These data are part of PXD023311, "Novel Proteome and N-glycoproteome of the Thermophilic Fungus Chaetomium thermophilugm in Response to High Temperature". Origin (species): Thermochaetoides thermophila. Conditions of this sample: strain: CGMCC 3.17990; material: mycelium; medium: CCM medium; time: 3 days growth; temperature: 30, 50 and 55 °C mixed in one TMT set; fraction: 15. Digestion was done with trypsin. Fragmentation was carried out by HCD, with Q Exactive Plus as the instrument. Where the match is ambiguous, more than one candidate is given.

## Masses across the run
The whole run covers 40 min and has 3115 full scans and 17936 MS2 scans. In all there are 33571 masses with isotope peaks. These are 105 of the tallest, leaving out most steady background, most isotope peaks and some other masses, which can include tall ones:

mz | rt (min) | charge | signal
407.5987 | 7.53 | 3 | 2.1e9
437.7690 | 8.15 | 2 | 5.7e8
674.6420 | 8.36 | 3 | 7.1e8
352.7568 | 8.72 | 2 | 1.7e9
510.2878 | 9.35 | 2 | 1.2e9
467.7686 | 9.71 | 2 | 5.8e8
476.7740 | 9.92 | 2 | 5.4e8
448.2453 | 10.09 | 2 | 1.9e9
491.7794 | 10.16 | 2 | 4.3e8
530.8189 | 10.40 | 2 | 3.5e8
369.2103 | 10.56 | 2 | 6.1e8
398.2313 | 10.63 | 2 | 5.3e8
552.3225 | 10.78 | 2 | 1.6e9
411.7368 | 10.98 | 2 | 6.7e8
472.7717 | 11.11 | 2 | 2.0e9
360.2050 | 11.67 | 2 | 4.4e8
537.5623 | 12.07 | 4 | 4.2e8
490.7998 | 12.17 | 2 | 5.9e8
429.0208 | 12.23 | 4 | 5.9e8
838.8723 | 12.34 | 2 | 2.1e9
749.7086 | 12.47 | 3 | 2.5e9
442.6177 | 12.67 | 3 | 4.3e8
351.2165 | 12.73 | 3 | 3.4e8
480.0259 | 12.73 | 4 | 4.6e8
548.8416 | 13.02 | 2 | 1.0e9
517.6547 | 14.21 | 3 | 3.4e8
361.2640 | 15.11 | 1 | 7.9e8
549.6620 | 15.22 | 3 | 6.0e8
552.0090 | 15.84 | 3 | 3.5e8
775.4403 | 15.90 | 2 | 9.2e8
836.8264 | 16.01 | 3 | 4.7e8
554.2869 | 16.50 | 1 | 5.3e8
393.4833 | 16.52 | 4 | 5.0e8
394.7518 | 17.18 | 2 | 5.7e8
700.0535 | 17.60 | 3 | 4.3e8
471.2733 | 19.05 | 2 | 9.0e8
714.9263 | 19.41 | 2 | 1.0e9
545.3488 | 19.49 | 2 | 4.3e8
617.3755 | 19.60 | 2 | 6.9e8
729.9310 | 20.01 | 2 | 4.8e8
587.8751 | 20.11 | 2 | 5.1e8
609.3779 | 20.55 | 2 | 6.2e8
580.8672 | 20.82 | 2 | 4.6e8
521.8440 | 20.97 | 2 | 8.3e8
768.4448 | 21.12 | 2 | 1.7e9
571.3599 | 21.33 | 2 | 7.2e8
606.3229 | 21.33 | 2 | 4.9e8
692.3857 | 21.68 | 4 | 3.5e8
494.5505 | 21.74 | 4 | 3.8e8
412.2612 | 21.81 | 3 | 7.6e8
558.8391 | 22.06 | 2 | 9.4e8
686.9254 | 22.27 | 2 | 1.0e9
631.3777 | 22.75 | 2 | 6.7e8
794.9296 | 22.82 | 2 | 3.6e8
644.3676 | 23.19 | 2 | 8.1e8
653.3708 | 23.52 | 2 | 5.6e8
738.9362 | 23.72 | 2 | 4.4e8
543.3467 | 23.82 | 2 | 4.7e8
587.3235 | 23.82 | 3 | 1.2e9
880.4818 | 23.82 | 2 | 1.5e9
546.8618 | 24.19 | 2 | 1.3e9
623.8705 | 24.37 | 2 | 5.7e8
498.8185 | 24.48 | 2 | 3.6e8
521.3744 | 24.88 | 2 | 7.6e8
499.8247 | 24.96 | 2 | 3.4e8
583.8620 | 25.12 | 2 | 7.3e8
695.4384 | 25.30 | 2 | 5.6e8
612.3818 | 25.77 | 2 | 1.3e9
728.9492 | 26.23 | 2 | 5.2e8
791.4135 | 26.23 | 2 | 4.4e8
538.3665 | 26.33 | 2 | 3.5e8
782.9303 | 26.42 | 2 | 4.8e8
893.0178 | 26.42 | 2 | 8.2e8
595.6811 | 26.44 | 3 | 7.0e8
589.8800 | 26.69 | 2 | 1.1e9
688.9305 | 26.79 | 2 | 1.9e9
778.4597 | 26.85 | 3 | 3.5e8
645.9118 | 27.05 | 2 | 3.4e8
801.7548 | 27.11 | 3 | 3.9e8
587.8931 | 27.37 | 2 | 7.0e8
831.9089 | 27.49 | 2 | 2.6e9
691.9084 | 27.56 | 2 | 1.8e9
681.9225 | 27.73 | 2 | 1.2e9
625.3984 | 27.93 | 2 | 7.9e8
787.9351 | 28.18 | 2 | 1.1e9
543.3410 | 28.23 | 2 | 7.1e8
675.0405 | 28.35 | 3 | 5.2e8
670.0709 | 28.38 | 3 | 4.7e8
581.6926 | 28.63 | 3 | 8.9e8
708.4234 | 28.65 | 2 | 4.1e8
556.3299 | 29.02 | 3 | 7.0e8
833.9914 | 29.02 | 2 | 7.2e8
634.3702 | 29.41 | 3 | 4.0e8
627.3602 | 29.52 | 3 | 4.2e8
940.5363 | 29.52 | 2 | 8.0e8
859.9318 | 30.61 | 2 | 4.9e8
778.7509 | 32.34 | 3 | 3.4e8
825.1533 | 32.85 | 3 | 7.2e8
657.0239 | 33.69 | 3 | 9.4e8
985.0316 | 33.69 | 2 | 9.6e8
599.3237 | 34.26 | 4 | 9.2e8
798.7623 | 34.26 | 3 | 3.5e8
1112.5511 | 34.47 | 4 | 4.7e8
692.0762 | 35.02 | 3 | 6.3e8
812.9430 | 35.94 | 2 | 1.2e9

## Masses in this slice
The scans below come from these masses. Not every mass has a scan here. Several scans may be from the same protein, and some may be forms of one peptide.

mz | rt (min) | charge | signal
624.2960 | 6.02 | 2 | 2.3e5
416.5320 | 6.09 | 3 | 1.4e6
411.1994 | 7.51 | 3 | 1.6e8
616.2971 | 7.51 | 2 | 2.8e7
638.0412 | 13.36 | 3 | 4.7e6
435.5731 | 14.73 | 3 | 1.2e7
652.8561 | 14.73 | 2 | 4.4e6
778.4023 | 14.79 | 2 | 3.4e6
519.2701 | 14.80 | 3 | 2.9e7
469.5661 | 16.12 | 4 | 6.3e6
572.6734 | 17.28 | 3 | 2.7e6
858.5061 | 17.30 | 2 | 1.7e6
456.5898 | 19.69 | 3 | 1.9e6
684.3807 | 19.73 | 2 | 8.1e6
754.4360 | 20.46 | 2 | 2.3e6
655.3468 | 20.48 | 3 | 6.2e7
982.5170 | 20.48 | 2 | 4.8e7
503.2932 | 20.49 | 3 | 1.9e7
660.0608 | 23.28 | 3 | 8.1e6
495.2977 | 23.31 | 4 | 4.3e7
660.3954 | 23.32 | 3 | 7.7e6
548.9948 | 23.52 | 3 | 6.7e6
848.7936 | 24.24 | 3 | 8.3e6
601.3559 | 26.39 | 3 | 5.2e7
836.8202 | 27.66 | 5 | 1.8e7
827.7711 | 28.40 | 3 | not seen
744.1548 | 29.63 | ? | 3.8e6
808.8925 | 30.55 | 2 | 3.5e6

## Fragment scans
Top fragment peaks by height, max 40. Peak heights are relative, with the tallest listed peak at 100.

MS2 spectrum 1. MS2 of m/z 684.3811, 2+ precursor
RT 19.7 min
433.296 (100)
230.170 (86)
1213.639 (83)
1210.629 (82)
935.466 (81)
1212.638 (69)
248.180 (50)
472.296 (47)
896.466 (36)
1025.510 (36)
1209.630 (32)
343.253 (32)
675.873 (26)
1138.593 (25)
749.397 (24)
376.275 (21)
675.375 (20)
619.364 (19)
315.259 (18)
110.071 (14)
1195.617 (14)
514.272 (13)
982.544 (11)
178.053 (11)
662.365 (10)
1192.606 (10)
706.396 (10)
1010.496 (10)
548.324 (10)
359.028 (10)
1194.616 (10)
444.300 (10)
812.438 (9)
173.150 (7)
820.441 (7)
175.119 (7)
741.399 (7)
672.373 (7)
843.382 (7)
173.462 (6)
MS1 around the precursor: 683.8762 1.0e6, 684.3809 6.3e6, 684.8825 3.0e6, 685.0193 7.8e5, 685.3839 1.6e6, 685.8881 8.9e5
Suggested sequence: (tmt)-LEFSNDGK(tmt) - almost certain, 99%
Source protein: Uncharacterized protein (CTHT_0071080, G0SFJ7, Chaetomium thermophilum)
Assignments: cleaved tag = 230.170, a1 = 315.259, b1 = 343.253, y1 = 376.275, y2 = 433.296, a2 = 444.300, b2 = 472.296, y3 = 548.324, b3 = 619.364, y4 = 662.365, prec-H2O^2+ = 675.375, prec-NH3^2+ = 675.873, b4 = 706.396, y5 = 749.397, b5 = 820.441, y6 = 896.466, b6 = 935.466, y7 = 1025.510

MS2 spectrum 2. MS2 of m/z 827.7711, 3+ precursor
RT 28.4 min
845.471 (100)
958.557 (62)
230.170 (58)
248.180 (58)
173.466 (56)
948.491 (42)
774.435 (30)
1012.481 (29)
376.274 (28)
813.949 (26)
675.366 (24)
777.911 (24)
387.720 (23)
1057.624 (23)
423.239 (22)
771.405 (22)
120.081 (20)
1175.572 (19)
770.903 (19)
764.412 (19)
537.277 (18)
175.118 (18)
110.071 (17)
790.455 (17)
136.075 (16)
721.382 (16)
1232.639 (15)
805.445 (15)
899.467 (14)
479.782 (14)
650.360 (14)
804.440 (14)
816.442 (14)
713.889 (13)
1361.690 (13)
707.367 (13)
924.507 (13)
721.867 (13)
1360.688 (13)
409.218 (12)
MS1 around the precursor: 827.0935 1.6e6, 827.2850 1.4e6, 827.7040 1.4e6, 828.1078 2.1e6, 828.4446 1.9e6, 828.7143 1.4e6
Suggested sequence: no confident match

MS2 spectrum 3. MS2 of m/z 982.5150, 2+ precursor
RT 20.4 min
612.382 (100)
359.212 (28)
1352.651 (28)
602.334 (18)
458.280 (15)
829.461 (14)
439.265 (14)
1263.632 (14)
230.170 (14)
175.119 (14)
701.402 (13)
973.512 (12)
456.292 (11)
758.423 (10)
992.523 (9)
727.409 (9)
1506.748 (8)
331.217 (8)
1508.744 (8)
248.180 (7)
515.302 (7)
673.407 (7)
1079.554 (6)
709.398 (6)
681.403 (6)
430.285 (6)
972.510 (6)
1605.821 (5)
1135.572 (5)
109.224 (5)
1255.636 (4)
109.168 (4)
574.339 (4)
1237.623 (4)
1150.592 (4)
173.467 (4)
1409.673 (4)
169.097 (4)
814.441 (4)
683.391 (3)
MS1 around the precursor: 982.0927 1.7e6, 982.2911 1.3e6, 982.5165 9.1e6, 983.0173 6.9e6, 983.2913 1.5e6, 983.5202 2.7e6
Suggested sequence: (tmt)-EVGSVGAYSASN(deam)GVPAIR - almost certain, 99%
Source protein: Glutamate pyruvate transaminase (CTHT_0044020, G0S8Z8, Chaetomium thermophilum)
Assignments: internal PA = 169.097, y1 = 175.119, cleaved tag = 230.170, a1 = 331.217, b1 = 359.212, a2 = 430.285, y4-NH3 = 439.265, y4 = 456.292, b2 = 458.280, b3 = 515.302, a4 = 574.339, b4 = 602.334, y6 = 612.382, a5 = 673.407, b5-H2O = 683.391, b5 = 701.402, y7 = 727.409, b6 = 758.423, y8 = 814.441, b7 = 829.461, y10 = 972.510, prec-H2O^2+ = 973.512, b8 = 992.523, b9 = 1079.554, y11 = 1135.572, b10 = 1150.592, b11 = 1237.623, y13 = 1263.632, b12 = 1352.651, b13 = 1409.673, y16 = 1506.748, b14 = 1508.744

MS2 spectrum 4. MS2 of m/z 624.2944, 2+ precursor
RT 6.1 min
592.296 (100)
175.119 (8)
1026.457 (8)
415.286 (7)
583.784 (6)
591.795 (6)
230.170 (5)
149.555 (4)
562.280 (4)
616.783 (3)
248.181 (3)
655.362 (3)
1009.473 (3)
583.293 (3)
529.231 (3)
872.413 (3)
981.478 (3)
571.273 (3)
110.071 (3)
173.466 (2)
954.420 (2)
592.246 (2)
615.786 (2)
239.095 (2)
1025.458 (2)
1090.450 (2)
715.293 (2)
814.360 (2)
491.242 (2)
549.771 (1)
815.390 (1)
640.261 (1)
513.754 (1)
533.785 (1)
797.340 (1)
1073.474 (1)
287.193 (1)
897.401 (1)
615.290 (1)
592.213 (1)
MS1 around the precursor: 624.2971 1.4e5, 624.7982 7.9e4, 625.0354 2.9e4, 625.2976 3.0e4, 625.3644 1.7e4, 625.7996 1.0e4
Suggested sequence: (tmt)-GM(ox)VGEC(cam)GHR - highly likely, 90%
Source protein: Glutamate pyruvate transaminase (CTHT_0044020, G0S8Z8, Chaetomium thermophilum)
Assignments: immonium H = 110.071, y1 = 175.119, cleaved tag = 230.170, b1 = 287.193, y4 = 529.231, prec-CH4SO^2+ = 592.296, prec-H2O^2+ = 615.290, prec-NH3^2+ = 615.786, y5-H2O = 640.261, b5-CH4SO = 655.362, y6 = 715.293, y7-NH3 = 797.340, y7 = 814.360, b6-CH4SO = 815.390, b7-CH4SO = 872.413, y8-CH4SO = 897.401, b8-CH4SO = 1009.473, b8 = 1073.474

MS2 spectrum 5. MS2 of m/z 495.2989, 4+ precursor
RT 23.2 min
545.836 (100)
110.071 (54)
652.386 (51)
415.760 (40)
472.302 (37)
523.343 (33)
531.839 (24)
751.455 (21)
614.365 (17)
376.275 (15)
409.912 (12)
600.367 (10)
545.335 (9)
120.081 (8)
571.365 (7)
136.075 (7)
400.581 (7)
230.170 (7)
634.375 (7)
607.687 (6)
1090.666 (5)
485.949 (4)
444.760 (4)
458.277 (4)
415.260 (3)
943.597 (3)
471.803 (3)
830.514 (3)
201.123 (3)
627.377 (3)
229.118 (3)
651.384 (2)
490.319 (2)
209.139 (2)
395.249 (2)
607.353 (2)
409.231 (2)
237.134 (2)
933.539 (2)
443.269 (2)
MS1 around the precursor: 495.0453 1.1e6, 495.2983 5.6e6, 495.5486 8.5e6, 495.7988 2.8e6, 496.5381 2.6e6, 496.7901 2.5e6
Suggested sequence: (tmt)-K(tmt)AGDLFHVEFK(tmt) - almost certain, 99%
Source protein: ABM domain-containing protein (CTHT_0059840, G0SEV5, Chaetomium thermophilum)
Assignments: immonium H = 110.071, immonium F = 120.081, internal DL-CO = 201.123, internal HV-CO = 209.139, internal DL = 229.118, cleaved tag = 230.170, internal HV = 237.134, y1 = 376.275, b7^3+ = 409.912, b4^2+ = 415.760, y5^2+ = 444.760, b5^2+ = 472.302, b9^3+ = 485.949, y2 = 523.343, b6^2+ = 545.836, b7^2+ = 614.365, y3-H2O = 634.375, y3 = 652.386, y4 = 751.455, b4 = 830.514, b5 = 943.597, b6 = 1090.666

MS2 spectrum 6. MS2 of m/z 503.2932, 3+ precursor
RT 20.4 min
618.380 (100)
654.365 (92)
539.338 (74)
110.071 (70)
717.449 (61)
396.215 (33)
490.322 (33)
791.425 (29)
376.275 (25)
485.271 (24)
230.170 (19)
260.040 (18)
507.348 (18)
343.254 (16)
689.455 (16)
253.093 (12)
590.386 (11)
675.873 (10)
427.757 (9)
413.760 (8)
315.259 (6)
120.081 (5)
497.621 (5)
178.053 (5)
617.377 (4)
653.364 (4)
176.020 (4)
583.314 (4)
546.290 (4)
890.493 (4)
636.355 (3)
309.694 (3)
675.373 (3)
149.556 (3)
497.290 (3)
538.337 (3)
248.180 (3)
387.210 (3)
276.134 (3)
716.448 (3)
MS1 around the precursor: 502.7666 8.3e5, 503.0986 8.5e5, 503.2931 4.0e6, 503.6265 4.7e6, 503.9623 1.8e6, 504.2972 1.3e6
Suggested sequence: (tmt)-IFQVHDYK(tmt) - almost certain, 99%
Source protein: Phosphatidylinositol transfer protein SFH5 (CTHT_0000520, G0RXV4, Chaetomium thermophilum)
Assignments: immonium H = 110.071, immonium F = 120.081, cleaved tag = 230.170, internal HD = 253.093, internal FQ = 276.134, a1 = 315.259, b1 = 343.254, y1 = 376.275, y4-H2O^2+ = 387.210, y4^2+ = 396.215, b5^2+ = 427.757, b6^2+ = 485.271, b2 = 490.322, prec-H2O^3+ = 497.290, prec-NH3^3+ = 497.621, y2 = 539.338, y7^2+ = 583.314, a3 = 590.386, b3 = 618.380, y3-H2O = 636.355, y3 = 654.365, a4 = 689.455, b4 = 717.449, y4 = 791.425, y5 = 890.493

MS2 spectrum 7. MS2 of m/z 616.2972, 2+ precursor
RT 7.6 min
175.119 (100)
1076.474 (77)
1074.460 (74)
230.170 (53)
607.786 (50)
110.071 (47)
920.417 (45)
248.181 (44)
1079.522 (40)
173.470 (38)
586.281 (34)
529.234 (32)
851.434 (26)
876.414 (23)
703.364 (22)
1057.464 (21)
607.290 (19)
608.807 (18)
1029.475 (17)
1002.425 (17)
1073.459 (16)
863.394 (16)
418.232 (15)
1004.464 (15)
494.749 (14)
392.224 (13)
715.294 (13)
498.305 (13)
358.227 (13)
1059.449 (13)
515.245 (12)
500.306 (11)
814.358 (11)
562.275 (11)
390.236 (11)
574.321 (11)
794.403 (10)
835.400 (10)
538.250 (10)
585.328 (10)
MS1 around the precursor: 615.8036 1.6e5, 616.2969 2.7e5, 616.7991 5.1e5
Against scan 4, this peptide measures about 15.99 Da lighter. Shared peaks include that scan's y1, y4, y6 and y7.
Suggested sequence: (tmt)-GMVGEC(cam)GHR - almost certain, 99%
Source protein: Glutamate pyruvate transaminase (CTHT_0044020, G0S8Z8, Chaetomium thermophilum)
Assignments: immonium H = 110.071, y1 = 175.119, cleaved tag = 230.170, a2 = 390.236, b2 = 418.232, y4 = 529.234, b4 = 574.321, prec-H2O^2+ = 607.290, prec-NH3^2+ = 607.786, b5 = 703.364, y6 = 715.294, y7 = 814.358, a6 = 835.400, b6 = 863.394, b7 = 920.417

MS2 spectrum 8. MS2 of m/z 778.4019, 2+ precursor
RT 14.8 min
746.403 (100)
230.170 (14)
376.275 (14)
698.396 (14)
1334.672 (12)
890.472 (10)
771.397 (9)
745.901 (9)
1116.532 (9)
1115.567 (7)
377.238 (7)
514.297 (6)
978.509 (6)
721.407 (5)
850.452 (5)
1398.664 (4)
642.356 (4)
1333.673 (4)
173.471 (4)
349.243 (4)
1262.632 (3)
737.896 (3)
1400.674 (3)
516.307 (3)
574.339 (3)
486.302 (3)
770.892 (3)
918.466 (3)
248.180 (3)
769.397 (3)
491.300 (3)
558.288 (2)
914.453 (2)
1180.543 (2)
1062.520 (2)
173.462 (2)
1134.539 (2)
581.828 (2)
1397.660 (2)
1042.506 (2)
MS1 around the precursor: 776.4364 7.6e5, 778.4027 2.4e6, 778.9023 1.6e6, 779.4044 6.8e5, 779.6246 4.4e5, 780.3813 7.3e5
Suggested sequence: (tmt)-FHQEFM(ox)DK(tmt) - almost certain, 99%
Source protein: Glutamate pyruvate transaminase (CTHT_0044020, G0S8Z8, Chaetomium thermophilum)
Assignments: cleaved tag = 230.170, a1 = 349.243, y1 = 376.275, b1 = 377.238, a2 = 486.302, y2 = 491.300, b2 = 514.297, y3-CH4SO = 574.339, b3 = 642.356, y4-CH4SO = 721.407, prec-CH4SO^2+ = 746.403, prec-H2O^2+ = 769.397, b4 = 771.397, y5-CH4SO = 850.452, a5 = 890.472, y5 = 914.453, b5 = 918.466, y6-CH4SO = 978.509, y6 = 1042.506, y7-CH4SO = 1115.567, b7-CH4SO = 1116.532

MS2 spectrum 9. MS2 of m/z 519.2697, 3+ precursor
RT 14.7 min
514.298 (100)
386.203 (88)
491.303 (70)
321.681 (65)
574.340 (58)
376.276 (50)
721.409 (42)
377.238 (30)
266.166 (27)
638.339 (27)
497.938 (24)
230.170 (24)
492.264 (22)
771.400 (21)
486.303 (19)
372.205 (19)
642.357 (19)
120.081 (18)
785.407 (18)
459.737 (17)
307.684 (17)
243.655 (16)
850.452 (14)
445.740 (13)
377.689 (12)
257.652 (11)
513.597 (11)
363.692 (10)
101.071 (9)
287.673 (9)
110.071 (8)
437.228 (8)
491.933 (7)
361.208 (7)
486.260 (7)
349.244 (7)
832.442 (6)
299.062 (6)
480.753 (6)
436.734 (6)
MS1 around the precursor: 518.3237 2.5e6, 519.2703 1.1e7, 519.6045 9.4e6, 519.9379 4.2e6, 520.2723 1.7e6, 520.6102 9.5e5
Same neutral mass as scan 8, at another charge and at about the same time. Shared peaks include that scan's b1, b2, b3, b4, y1 and y2.
Suggested sequence: (tmt)-FHQEFM(ox)DK(tmt) - almost certain, 99%
Source protein: Glutamate pyruvate transaminase (CTHT_0044020, G0S8Z8, Chaetomium thermophilum)
Assignments: immonium Q = 101.071, immonium H = 110.071, immonium F = 120.081, cleaved tag = 230.170, b2^2+ = 257.652, b3^2+ = 321.681, a1 = 349.244, y1 = 376.276, b1 = 377.238, b4-NH3^2+ = 377.689, b4^2+ = 386.203, b5^2+ = 459.737, a2 = 486.303, y2 = 491.303, prec-CH4SO^3+ = 497.938, prec-NH3^3+ = 513.597, b2 = 514.298, y3-CH4SO = 574.340, y3 = 638.339, b3 = 642.357, y4-CH4SO = 721.409, b4 = 771.400, y4 = 785.407, y5-CH4SO = 850.452

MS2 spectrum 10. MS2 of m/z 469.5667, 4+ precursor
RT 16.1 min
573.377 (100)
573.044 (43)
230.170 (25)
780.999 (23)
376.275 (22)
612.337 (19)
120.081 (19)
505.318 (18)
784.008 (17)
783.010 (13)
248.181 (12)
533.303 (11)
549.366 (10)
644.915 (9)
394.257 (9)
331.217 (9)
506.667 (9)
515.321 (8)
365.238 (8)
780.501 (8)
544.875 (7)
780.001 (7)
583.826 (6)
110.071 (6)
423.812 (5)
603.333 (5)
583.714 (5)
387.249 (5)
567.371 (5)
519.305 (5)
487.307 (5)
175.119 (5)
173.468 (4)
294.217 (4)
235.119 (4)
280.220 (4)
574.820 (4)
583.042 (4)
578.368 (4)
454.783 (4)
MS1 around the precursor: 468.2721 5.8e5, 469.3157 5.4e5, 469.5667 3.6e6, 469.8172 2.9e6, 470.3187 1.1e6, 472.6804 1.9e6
Suggested sequence: (tmt)-K(tmt)AELELK(tmt)K(tmt) - highly likely, 90%
Source protein: J domain-containing protein (CTHT_0070140, G0SHI5, Chaetomium thermophilum)
Assignments: cleaved tag = 230.170, b1^2+ = 294.217, y1 = 376.275, b3^2+ = 394.257, y3^2+ = 423.812, b5^2+ = 515.321, y5^2+ = 544.875, y7^2+ = 644.915

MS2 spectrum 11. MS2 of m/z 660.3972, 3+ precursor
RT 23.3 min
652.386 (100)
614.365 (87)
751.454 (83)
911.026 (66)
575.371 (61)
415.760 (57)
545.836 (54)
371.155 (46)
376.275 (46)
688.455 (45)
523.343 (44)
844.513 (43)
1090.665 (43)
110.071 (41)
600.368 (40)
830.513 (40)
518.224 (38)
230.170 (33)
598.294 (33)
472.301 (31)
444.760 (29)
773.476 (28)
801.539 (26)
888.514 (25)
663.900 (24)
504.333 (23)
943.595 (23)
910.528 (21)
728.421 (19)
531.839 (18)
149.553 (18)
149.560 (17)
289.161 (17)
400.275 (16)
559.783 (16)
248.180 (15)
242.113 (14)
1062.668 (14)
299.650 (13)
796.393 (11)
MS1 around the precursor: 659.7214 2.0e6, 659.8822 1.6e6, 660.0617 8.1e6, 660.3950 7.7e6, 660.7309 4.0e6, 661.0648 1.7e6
Suggested sequence: (tmt)-K(tmt)AGDLFHVEFK(tmt) at M+1 - almost certain, 99%
Source protein: ABM domain-containing protein (CTHT_0059840, G0SEV5, Chaetomium thermophilum)
Assignments: immonium H = 110.071, cleaved tag = 230.170, y1 = 376.275, b4^2+ = 415.760, y5^2+ = 444.760, b5^2+ = 472.301, y2 = 523.343, b6^2+ = 545.836, b7^2+ = 614.365, y3 = 652.386, b8^2+ = 663.900, b9^2+ = 728.421, y4 = 751.454, b4 = 830.513, y5 = 888.514, b5 = 943.595, a6 = 1062.668, b6 = 1090.665

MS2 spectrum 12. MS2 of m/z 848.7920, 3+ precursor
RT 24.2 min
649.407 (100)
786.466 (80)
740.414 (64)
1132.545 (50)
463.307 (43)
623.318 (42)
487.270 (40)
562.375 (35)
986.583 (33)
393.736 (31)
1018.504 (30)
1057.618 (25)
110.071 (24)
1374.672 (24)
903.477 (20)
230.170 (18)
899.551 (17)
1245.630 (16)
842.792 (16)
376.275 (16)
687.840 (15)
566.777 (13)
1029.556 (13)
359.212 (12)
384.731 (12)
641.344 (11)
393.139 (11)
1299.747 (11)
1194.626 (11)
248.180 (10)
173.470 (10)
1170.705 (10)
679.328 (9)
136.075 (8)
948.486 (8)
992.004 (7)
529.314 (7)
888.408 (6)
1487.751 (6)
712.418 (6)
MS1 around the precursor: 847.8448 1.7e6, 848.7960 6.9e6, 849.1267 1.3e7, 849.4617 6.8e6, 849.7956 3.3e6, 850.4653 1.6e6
Suggested sequence: (tmt)-EQPGVYDNIELASLHSVSK(tmt) - almost certain, 99%
Source protein: Glutamate pyruvate transaminase (CTHT_0044020, G0S8Z8, Chaetomium thermophilum)
Assignments: immonium H = 110.071, immonium Y = 136.075, cleaved tag = 230.170, b1 = 359.212, y1 = 376.275, y5-H2O^2+ = 384.731, internal YDN = 393.139, y5^2+ = 393.736, y2 = 463.307, b2 = 487.270, y8^2+ = 529.314, y3 = 562.375, b4 = 641.344, y4 = 649.407, a5 = 712.418, b5 = 740.414, y5 = 786.466, prec-H2O^3+ = 842.792, y6 = 899.551, b6 = 903.477, b15^2+ = 948.486, y7 = 986.583, b16^2+ = 992.004, b7 = 1018.504, y17^2+ = 1029.556, y8 = 1057.618, b8 = 1132.545, y9 = 1170.705, b9 = 1245.630, y10 = 1299.747, b10 = 1374.672, b11 = 1487.751

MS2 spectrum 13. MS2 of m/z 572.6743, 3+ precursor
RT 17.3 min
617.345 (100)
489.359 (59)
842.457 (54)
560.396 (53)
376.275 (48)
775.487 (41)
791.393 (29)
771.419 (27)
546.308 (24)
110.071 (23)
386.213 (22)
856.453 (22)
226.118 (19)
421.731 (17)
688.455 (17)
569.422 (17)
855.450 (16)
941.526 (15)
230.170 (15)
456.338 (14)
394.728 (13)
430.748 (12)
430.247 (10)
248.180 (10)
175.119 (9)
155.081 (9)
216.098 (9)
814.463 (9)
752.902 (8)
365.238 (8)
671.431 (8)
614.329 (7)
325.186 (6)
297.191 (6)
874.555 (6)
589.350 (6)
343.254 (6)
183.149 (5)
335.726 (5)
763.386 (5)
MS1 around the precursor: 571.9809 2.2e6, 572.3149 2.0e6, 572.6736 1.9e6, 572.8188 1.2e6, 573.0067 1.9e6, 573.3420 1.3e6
Suggested sequence: (tmt)-ASSAAPGAVSQALK(tmt) - almost certain, 99%
Source protein: Peroxisome assembly protein 12 (CTHT_0030320, G0S3R2, Chaetomium thermophilum)
Assignments: internal PG = 155.081, internal SQ = 216.098, internal APG = 226.118, cleaved tag = 230.170, internal PGAV = 325.186, y1 = 376.275, y2 = 489.359, b4 = 546.308, y3 = 560.396, a5 = 589.350, b5 = 617.345, y4-NH3 = 671.431, y4 = 688.455, b7 = 771.419, y5 = 775.487, a8 = 814.463, b8 = 842.457, y6 = 874.555, b9 = 941.526

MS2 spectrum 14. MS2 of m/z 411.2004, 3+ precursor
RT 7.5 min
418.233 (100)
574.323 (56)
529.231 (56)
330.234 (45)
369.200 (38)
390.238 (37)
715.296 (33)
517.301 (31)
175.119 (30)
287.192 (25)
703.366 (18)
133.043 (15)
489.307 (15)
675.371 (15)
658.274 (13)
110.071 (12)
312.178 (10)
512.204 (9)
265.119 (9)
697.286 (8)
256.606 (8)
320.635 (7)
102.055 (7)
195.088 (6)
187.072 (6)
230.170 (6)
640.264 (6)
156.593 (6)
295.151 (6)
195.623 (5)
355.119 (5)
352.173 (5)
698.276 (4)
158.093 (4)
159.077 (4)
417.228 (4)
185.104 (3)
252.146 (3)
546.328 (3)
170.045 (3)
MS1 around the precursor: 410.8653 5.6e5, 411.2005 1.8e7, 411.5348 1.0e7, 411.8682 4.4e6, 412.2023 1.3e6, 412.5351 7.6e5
The same neutral mass as scan 7, in a different charge state and at about the same time. Recurring here: scan 7's b2, b4, b5, y1, y4 and y6.
Suggested sequence: (tmt)-GMVGEC(cam)GHR - almost certain, 99%
Source protein: Glutamate pyruvate transaminase (CTHT_0044020, G0S8Z8, Chaetomium thermophilum)
Assignments: immonium E = 102.055, immonium H = 110.071, immonium C(cam) = 133.043, y2^2+ = 156.593, y1-NH3 = 158.093, internal GE-CO = 159.077, y1 = 175.119, y3^2+ = 185.104, internal GE = 187.072, internal GH = 195.088, cleaved tag = 230.170, y4-NH3^2+ = 256.606, y4^2+ = 265.119, b1 = 287.192, y2-NH3 = 295.151, y2 = 312.178, y5-H2O^2+ = 320.635, y3-NH3 = 352.173, internal C(cam)GH = 355.119, y3 = 369.200, a2 = 390.238, b2 = 418.233, a3 = 489.307, y4-NH3 = 512.204, b3 = 517.301, y4 = 529.231, a4 = 546.328, b4 = 574.323, y5-H2O = 640.264, y5 = 658.274, a5 = 675.371, y6-H2O = 697.286, b5 = 703.366, y6 = 715.296

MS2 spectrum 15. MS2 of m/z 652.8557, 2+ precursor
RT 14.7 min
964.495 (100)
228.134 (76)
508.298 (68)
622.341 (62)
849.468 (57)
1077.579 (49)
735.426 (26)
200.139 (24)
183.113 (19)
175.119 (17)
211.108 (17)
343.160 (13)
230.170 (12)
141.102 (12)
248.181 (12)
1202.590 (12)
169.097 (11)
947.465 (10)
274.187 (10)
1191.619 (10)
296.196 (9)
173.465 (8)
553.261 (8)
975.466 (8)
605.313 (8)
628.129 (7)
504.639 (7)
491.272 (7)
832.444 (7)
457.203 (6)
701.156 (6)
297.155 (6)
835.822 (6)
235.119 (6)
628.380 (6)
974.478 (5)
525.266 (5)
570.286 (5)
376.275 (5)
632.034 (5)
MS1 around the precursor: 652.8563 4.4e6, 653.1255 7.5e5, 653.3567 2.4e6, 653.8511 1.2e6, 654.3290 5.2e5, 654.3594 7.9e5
Suggested sequence: LNIDNINPHVR - almost certain, 99%
Source protein: Glutamate pyruvate transaminase (CTHT_0044020, G0S8Z8, Chaetomium thermophilum)
Assignments: y1 = 175.119, a2 = 200.139, b2-NH3 = 211.108, b2 = 228.134, internal PH = 235.119, y2 = 274.187, internal NID = 343.160, internal NIDN = 457.203, y4-NH3 = 491.272, y4 = 508.298, b5-NH3 = 553.261, b5 = 570.286, y5-NH3 = 605.313, y5 = 622.341, y6 = 735.426, y7-NH3 = 832.444, y7 = 849.468, y8-NH3 = 947.465, y8 = 964.495, y9 = 1077.579, y10 = 1191.619

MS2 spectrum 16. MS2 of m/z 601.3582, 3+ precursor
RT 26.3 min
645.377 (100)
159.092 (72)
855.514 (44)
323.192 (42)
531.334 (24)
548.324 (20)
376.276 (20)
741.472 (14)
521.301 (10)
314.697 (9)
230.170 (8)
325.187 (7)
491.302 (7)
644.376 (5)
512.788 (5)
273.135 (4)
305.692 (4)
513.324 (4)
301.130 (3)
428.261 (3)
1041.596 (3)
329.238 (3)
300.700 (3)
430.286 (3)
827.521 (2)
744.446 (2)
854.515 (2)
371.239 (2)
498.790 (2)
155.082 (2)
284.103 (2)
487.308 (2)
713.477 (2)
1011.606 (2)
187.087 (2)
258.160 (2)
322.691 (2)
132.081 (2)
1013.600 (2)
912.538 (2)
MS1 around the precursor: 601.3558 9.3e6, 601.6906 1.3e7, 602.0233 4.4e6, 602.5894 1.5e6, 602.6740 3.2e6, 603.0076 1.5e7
Suggested sequence: unidentified

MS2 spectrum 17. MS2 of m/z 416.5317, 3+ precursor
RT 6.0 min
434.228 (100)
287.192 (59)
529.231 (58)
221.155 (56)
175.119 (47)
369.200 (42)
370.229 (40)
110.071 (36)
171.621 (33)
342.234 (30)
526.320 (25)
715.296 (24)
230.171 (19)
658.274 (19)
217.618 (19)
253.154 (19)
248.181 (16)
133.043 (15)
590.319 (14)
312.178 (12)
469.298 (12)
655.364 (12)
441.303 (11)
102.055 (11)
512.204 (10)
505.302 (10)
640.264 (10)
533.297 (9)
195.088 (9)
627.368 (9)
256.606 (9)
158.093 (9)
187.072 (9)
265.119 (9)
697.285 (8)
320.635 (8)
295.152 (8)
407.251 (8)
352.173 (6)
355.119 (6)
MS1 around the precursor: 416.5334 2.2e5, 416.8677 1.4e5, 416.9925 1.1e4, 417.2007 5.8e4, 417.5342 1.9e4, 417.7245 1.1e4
The same neutral mass as scan 4, at another charge and at about the same time. The peaks in common include that scan's b1, y1, y4 and y6.
Suggested sequence: (tmt)-GM(ox)VGEC(cam)GHR - almost certain, 99%
Source protein: Glutamate pyruvate transaminase (CTHT_0044020, G0S8Z8, Chaetomium thermophilum)
Assignments: immonium E = 102.055, immonium H = 110.071, immonium C(cam) = 133.043, y1-NH3 = 158.093, y1 = 175.119, internal GE = 187.072, internal GH = 195.088, cleaved tag = 230.171, y4-NH3^2+ = 256.606, y4^2+ = 265.119, b1 = 287.192, y2-NH3 = 295.152, y2 = 312.178, y5-H2O^2+ = 320.635, y3-NH3 = 352.173, internal C(cam)GH = 355.119, y3 = 369.200, b2-CH4SO = 370.229, b2 = 434.228, b3-CH4SO = 469.298, a3 = 505.302, y4-NH3 = 512.204, b4-CH4SO = 526.320, y4 = 529.231, b3 = 533.297, b4 = 590.319, y5-H2O = 640.264, b5-CH4SO = 655.364, y5 = 658.274, y6-H2O = 697.285, y6 = 715.296

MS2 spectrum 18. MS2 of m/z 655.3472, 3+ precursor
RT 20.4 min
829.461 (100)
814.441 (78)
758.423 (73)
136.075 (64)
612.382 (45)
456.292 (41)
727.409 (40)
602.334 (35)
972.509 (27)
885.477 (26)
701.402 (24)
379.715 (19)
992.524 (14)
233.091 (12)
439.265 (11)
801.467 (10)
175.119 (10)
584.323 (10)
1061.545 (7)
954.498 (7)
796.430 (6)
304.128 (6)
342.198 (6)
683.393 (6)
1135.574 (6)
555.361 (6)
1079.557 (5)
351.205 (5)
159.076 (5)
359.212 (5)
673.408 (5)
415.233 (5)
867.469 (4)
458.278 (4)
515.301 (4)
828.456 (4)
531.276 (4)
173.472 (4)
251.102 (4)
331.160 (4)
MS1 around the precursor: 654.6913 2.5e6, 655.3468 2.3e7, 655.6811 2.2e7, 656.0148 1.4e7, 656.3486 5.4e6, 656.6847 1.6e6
The same neutral mass as scan 3, in a different charge state and at about the same time. Shared peaks include that scan's b9, y1, y4, y6, y7, y8, y10 and y11.
Suggested sequence: (tmt)-EVGSVGAYSASN(deam)GVPAIR - almost certain, 99%
Source protein: Glutamate pyruvate transaminase (CTHT_0044020, G0S8Z8, Chaetomium thermophilum)
Assignments: immonium Y = 136.075, internal SA = 159.076, y1 = 175.119, internal YS-H2O = 233.091, internal YS = 251.102, b1 = 359.212, y4-NH3 = 439.265, y4 = 456.292, b2 = 458.278, b3 = 515.301, y5 = 555.361, b4-H2O = 584.323, b4 = 602.334, y6 = 612.382, a5 = 673.408, b5-H2O = 683.393, b5 = 701.402, y7 = 727.409, b6 = 758.423, y8-H2O = 796.430, a7 = 801.467, y8 = 814.441, b7 = 829.461, y9-H2O = 867.469, y9 = 885.477, y10-H2O = 954.498, y10 = 972.509, b8 = 992.524, b9-H2O = 1061.545, b9 = 1079.557, y11 = 1135.574

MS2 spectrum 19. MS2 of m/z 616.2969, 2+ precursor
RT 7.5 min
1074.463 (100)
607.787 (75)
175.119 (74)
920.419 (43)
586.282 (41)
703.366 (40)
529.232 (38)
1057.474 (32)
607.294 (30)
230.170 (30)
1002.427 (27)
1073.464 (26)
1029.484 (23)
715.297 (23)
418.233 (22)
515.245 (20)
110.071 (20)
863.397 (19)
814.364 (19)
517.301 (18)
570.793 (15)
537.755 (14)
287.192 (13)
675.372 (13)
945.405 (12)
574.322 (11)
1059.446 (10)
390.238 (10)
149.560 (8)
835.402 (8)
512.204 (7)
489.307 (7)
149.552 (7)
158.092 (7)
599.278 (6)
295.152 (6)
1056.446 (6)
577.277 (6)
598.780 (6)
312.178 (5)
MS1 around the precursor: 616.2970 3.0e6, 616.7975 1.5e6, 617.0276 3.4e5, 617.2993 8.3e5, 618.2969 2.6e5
The same neutral mass as scan 14, at another charge and at about the same time. The peaks in common include scan 14's b2, b3, b4, b5, y1, y2, y4 and y6.
Suggested sequence: (tmt)-GMVGEC(cam)GHR - almost certain, 99%
Source protein: Glutamate pyruvate transaminase (CTHT_0044020, G0S8Z8, Chaetomium thermophilum)
Assignments: immonium H = 110.071, y1-NH3 = 158.092, y1 = 175.119, cleaved tag = 230.170, b1 = 287.192, y2-NH3 = 295.152, y2 = 312.178, a2 = 390.238, b2 = 418.233, a3 = 489.307, y4-NH3 = 512.204, b3 = 517.301, y4 = 529.232, b4 = 574.322, prec-H2O^2+ = 607.294, prec-NH3^2+ = 607.787, a5 = 675.372, b5 = 703.366, y6 = 715.297, y7 = 814.364, a6 = 835.402, b6 = 863.397, b7 = 920.419, y8 = 945.405, a8 = 1029.484, b8 = 1057.474

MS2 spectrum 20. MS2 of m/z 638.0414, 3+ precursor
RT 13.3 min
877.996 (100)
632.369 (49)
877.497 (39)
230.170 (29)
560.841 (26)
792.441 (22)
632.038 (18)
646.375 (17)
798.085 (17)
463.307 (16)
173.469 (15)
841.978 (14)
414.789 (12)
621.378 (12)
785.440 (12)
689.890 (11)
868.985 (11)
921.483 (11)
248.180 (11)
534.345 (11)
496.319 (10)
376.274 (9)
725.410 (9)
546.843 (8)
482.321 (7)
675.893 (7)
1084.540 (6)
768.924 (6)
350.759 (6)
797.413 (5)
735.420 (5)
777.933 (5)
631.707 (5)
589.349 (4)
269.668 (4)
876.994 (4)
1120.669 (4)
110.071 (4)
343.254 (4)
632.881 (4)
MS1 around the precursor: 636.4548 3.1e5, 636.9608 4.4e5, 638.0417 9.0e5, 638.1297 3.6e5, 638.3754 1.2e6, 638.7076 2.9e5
Suggested sequence: (tmt)-LK(tmt)QYEGNSASK(tmt) - almost certain, 99%
Source protein: Endoplasmic reticulum transmembrane protein (CTHT_0058330, G0SCT2, Chaetomium thermophilum)
Assignments: cleaved tag = 230.170, b1 = 343.254, b2^2+ = 350.759, y1 = 376.274, b3^2+ = 414.789, y2 = 463.307, b4^2+ = 496.319, y3 = 534.345, b5^2+ = 560.841, b6^2+ = 589.349, y4 = 621.378, prec-H2O^3+ = 632.038, prec-NH3^3+ = 632.369, b7^2+ = 646.375, b8^2+ = 689.890, b9^2+ = 725.410, y5 = 735.420, b10^2+ = 768.924, y10^2+ = 785.440, y6 = 792.441, y7 = 921.483, y8 = 1084.540, b5 = 1120.669

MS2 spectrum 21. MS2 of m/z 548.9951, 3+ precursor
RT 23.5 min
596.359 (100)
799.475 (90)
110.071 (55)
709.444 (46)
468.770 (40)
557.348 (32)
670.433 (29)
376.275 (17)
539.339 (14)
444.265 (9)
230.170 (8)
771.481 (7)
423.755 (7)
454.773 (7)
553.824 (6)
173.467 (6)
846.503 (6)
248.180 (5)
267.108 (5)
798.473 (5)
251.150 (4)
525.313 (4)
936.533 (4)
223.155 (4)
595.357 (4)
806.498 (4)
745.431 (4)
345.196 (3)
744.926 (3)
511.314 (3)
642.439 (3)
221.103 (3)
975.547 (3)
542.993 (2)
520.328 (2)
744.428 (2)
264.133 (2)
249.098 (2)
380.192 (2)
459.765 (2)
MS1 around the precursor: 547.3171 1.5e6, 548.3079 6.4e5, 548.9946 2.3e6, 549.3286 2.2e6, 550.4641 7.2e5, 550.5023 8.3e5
Suggested sequence: (tmt)-DVLIEHLGYK(tmt) - almost certain, 99%
Source protein: Glutamate pyruvate transaminase (CTHT_0044020, G0S8Z8, Chaetomium thermophilum)
Assignments: immonium H = 110.071, internal HL-CO = 223.155, cleaved tag = 230.170, internal EH-H2O = 249.098, internal HL = 251.150, internal EH = 267.108, b1 = 345.196, y1 = 376.275, internal IEH = 380.192, y5^2+ = 423.755, b2 = 444.265, b6-H2O^2+ = 459.765, b6^2+ = 468.770, b7^2+ = 525.313, y2 = 539.339, prec-H2O^3+ = 542.993, b8^2+ = 553.824, b3 = 557.348, y3 = 596.359, a4 = 642.439, b4 = 670.433, y4 = 709.444, a5 = 771.481, b5 = 799.475, y5 = 846.503, b6 = 936.533, y6 = 975.547

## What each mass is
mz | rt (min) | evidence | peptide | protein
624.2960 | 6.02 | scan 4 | (tmt)-GM(ox)VGEC(cam)GHR | Glutamate pyruvate transaminase (G0S8Z8)
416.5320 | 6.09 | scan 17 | (tmt)-GM(ox)VGEC(cam)GHR | Glutamate pyruvate transaminase (G0S8Z8)
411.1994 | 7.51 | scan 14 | (tmt)-GMVGEC(cam)GHR | Glutamate pyruvate transaminase (G0S8Z8)
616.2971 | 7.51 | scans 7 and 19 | (tmt)-GMVGEC(cam)GHR | Glutamate pyruvate transaminase (G0S8Z8)
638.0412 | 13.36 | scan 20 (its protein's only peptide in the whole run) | (tmt)-LK(tmt)QYEGNSASK(tmt) | Endoplasmic reticulum transmembrane protein (G0SCT2) (rests on one peptide)
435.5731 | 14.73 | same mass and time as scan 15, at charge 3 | LNIDNINPHVR | Glutamate pyruvate transaminase (G0S8Z8)
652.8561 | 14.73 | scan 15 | LNIDNINPHVR | Glutamate pyruvate transaminase (G0S8Z8)
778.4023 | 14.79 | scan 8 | (tmt)-FHQEFM(ox)DK(tmt) | Glutamate pyruvate transaminase (G0S8Z8)
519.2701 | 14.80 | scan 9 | (tmt)-FHQEFM(ox)DK(tmt) | Glutamate pyruvate transaminase (G0S8Z8)
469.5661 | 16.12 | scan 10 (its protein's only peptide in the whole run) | (tmt)-K(tmt)AELELK(tmt)K(tmt) | J domain-containing protein (G0SHI5) (rests on one peptide)
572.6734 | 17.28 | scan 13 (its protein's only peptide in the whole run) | (tmt)-ASSAAPGAVSQALK(tmt) | Peroxisome assembly protein 12 (G0S3R2) (rests on one peptide)
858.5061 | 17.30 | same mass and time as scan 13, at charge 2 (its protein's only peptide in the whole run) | (tmt)-ASSAAPGAVSQALK(tmt) | Peroxisome assembly protein 12 (G0S3R2) (rests on one peptide)
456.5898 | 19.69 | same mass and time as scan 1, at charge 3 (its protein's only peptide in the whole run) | (tmt)-LEFSNDGK(tmt) | Uncharacterized protein (G0SFJ7) (rests on one peptide)
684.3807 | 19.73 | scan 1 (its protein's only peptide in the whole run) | (tmt)-LEFSNDGK(tmt) | Uncharacterized protein (G0SFJ7) (rests on one peptide)
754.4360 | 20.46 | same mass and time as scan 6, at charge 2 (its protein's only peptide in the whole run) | (tmt)-IFQVHDYK(tmt) | Phosphatidylinositol transfer protein SFH5 (G0RXV4) (rests on one peptide)
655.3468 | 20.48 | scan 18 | (tmt)-EVGSVGAYSASN(deam)GVPAIR | Glutamate pyruvate transaminase (G0S8Z8)
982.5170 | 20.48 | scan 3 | (tmt)-EVGSVGAYSASN(deam)GVPAIR | Glutamate pyruvate transaminase (G0S8Z8)
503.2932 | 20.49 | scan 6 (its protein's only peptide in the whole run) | (tmt)-IFQVHDYK(tmt) | Phosphatidylinositol transfer protein SFH5 (G0RXV4) (rests on one peptide)
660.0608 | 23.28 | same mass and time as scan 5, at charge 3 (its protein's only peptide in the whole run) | (tmt)-K(tmt)AGDLFHVEFK(tmt) | ABM domain-containing protein (G0SEV5) (rests on one peptide)
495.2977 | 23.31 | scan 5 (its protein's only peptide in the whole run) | (tmt)-K(tmt)AGDLFHVEFK(tmt) | ABM domain-containing protein (G0SEV5) (rests on one peptide)
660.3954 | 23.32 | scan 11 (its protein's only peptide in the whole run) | (tmt)-K(tmt)AGDLFHVEFK(tmt) at M+1 | ABM domain-containing protein (G0SEV5) (rests on one peptide)
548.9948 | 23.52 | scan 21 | (tmt)-DVLIEHLGYK(tmt) | Glutamate pyruvate transaminase (G0S8Z8)
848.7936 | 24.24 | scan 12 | (tmt)-EQPGVYDNIELASLHSVSK(tmt) | Glutamate pyruvate transaminase (G0S8Z8)
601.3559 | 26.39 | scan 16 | unlabelled | -
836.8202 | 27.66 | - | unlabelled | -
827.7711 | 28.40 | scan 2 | unlabelled | -
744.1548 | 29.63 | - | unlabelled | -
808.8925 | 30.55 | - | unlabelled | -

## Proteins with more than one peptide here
- Scans 3, 4, 7, 8, 9, 12, 14, 15, 17, 18, 19 and 21: 6 peptides of Glutamate pyruvate transaminase (CTHT_0044020, G0S8Z8, Chaetomium thermophilum). These scans cover residues 11-21, 90-99, 112-129, 290-317 and 478-485 of its 488 residues.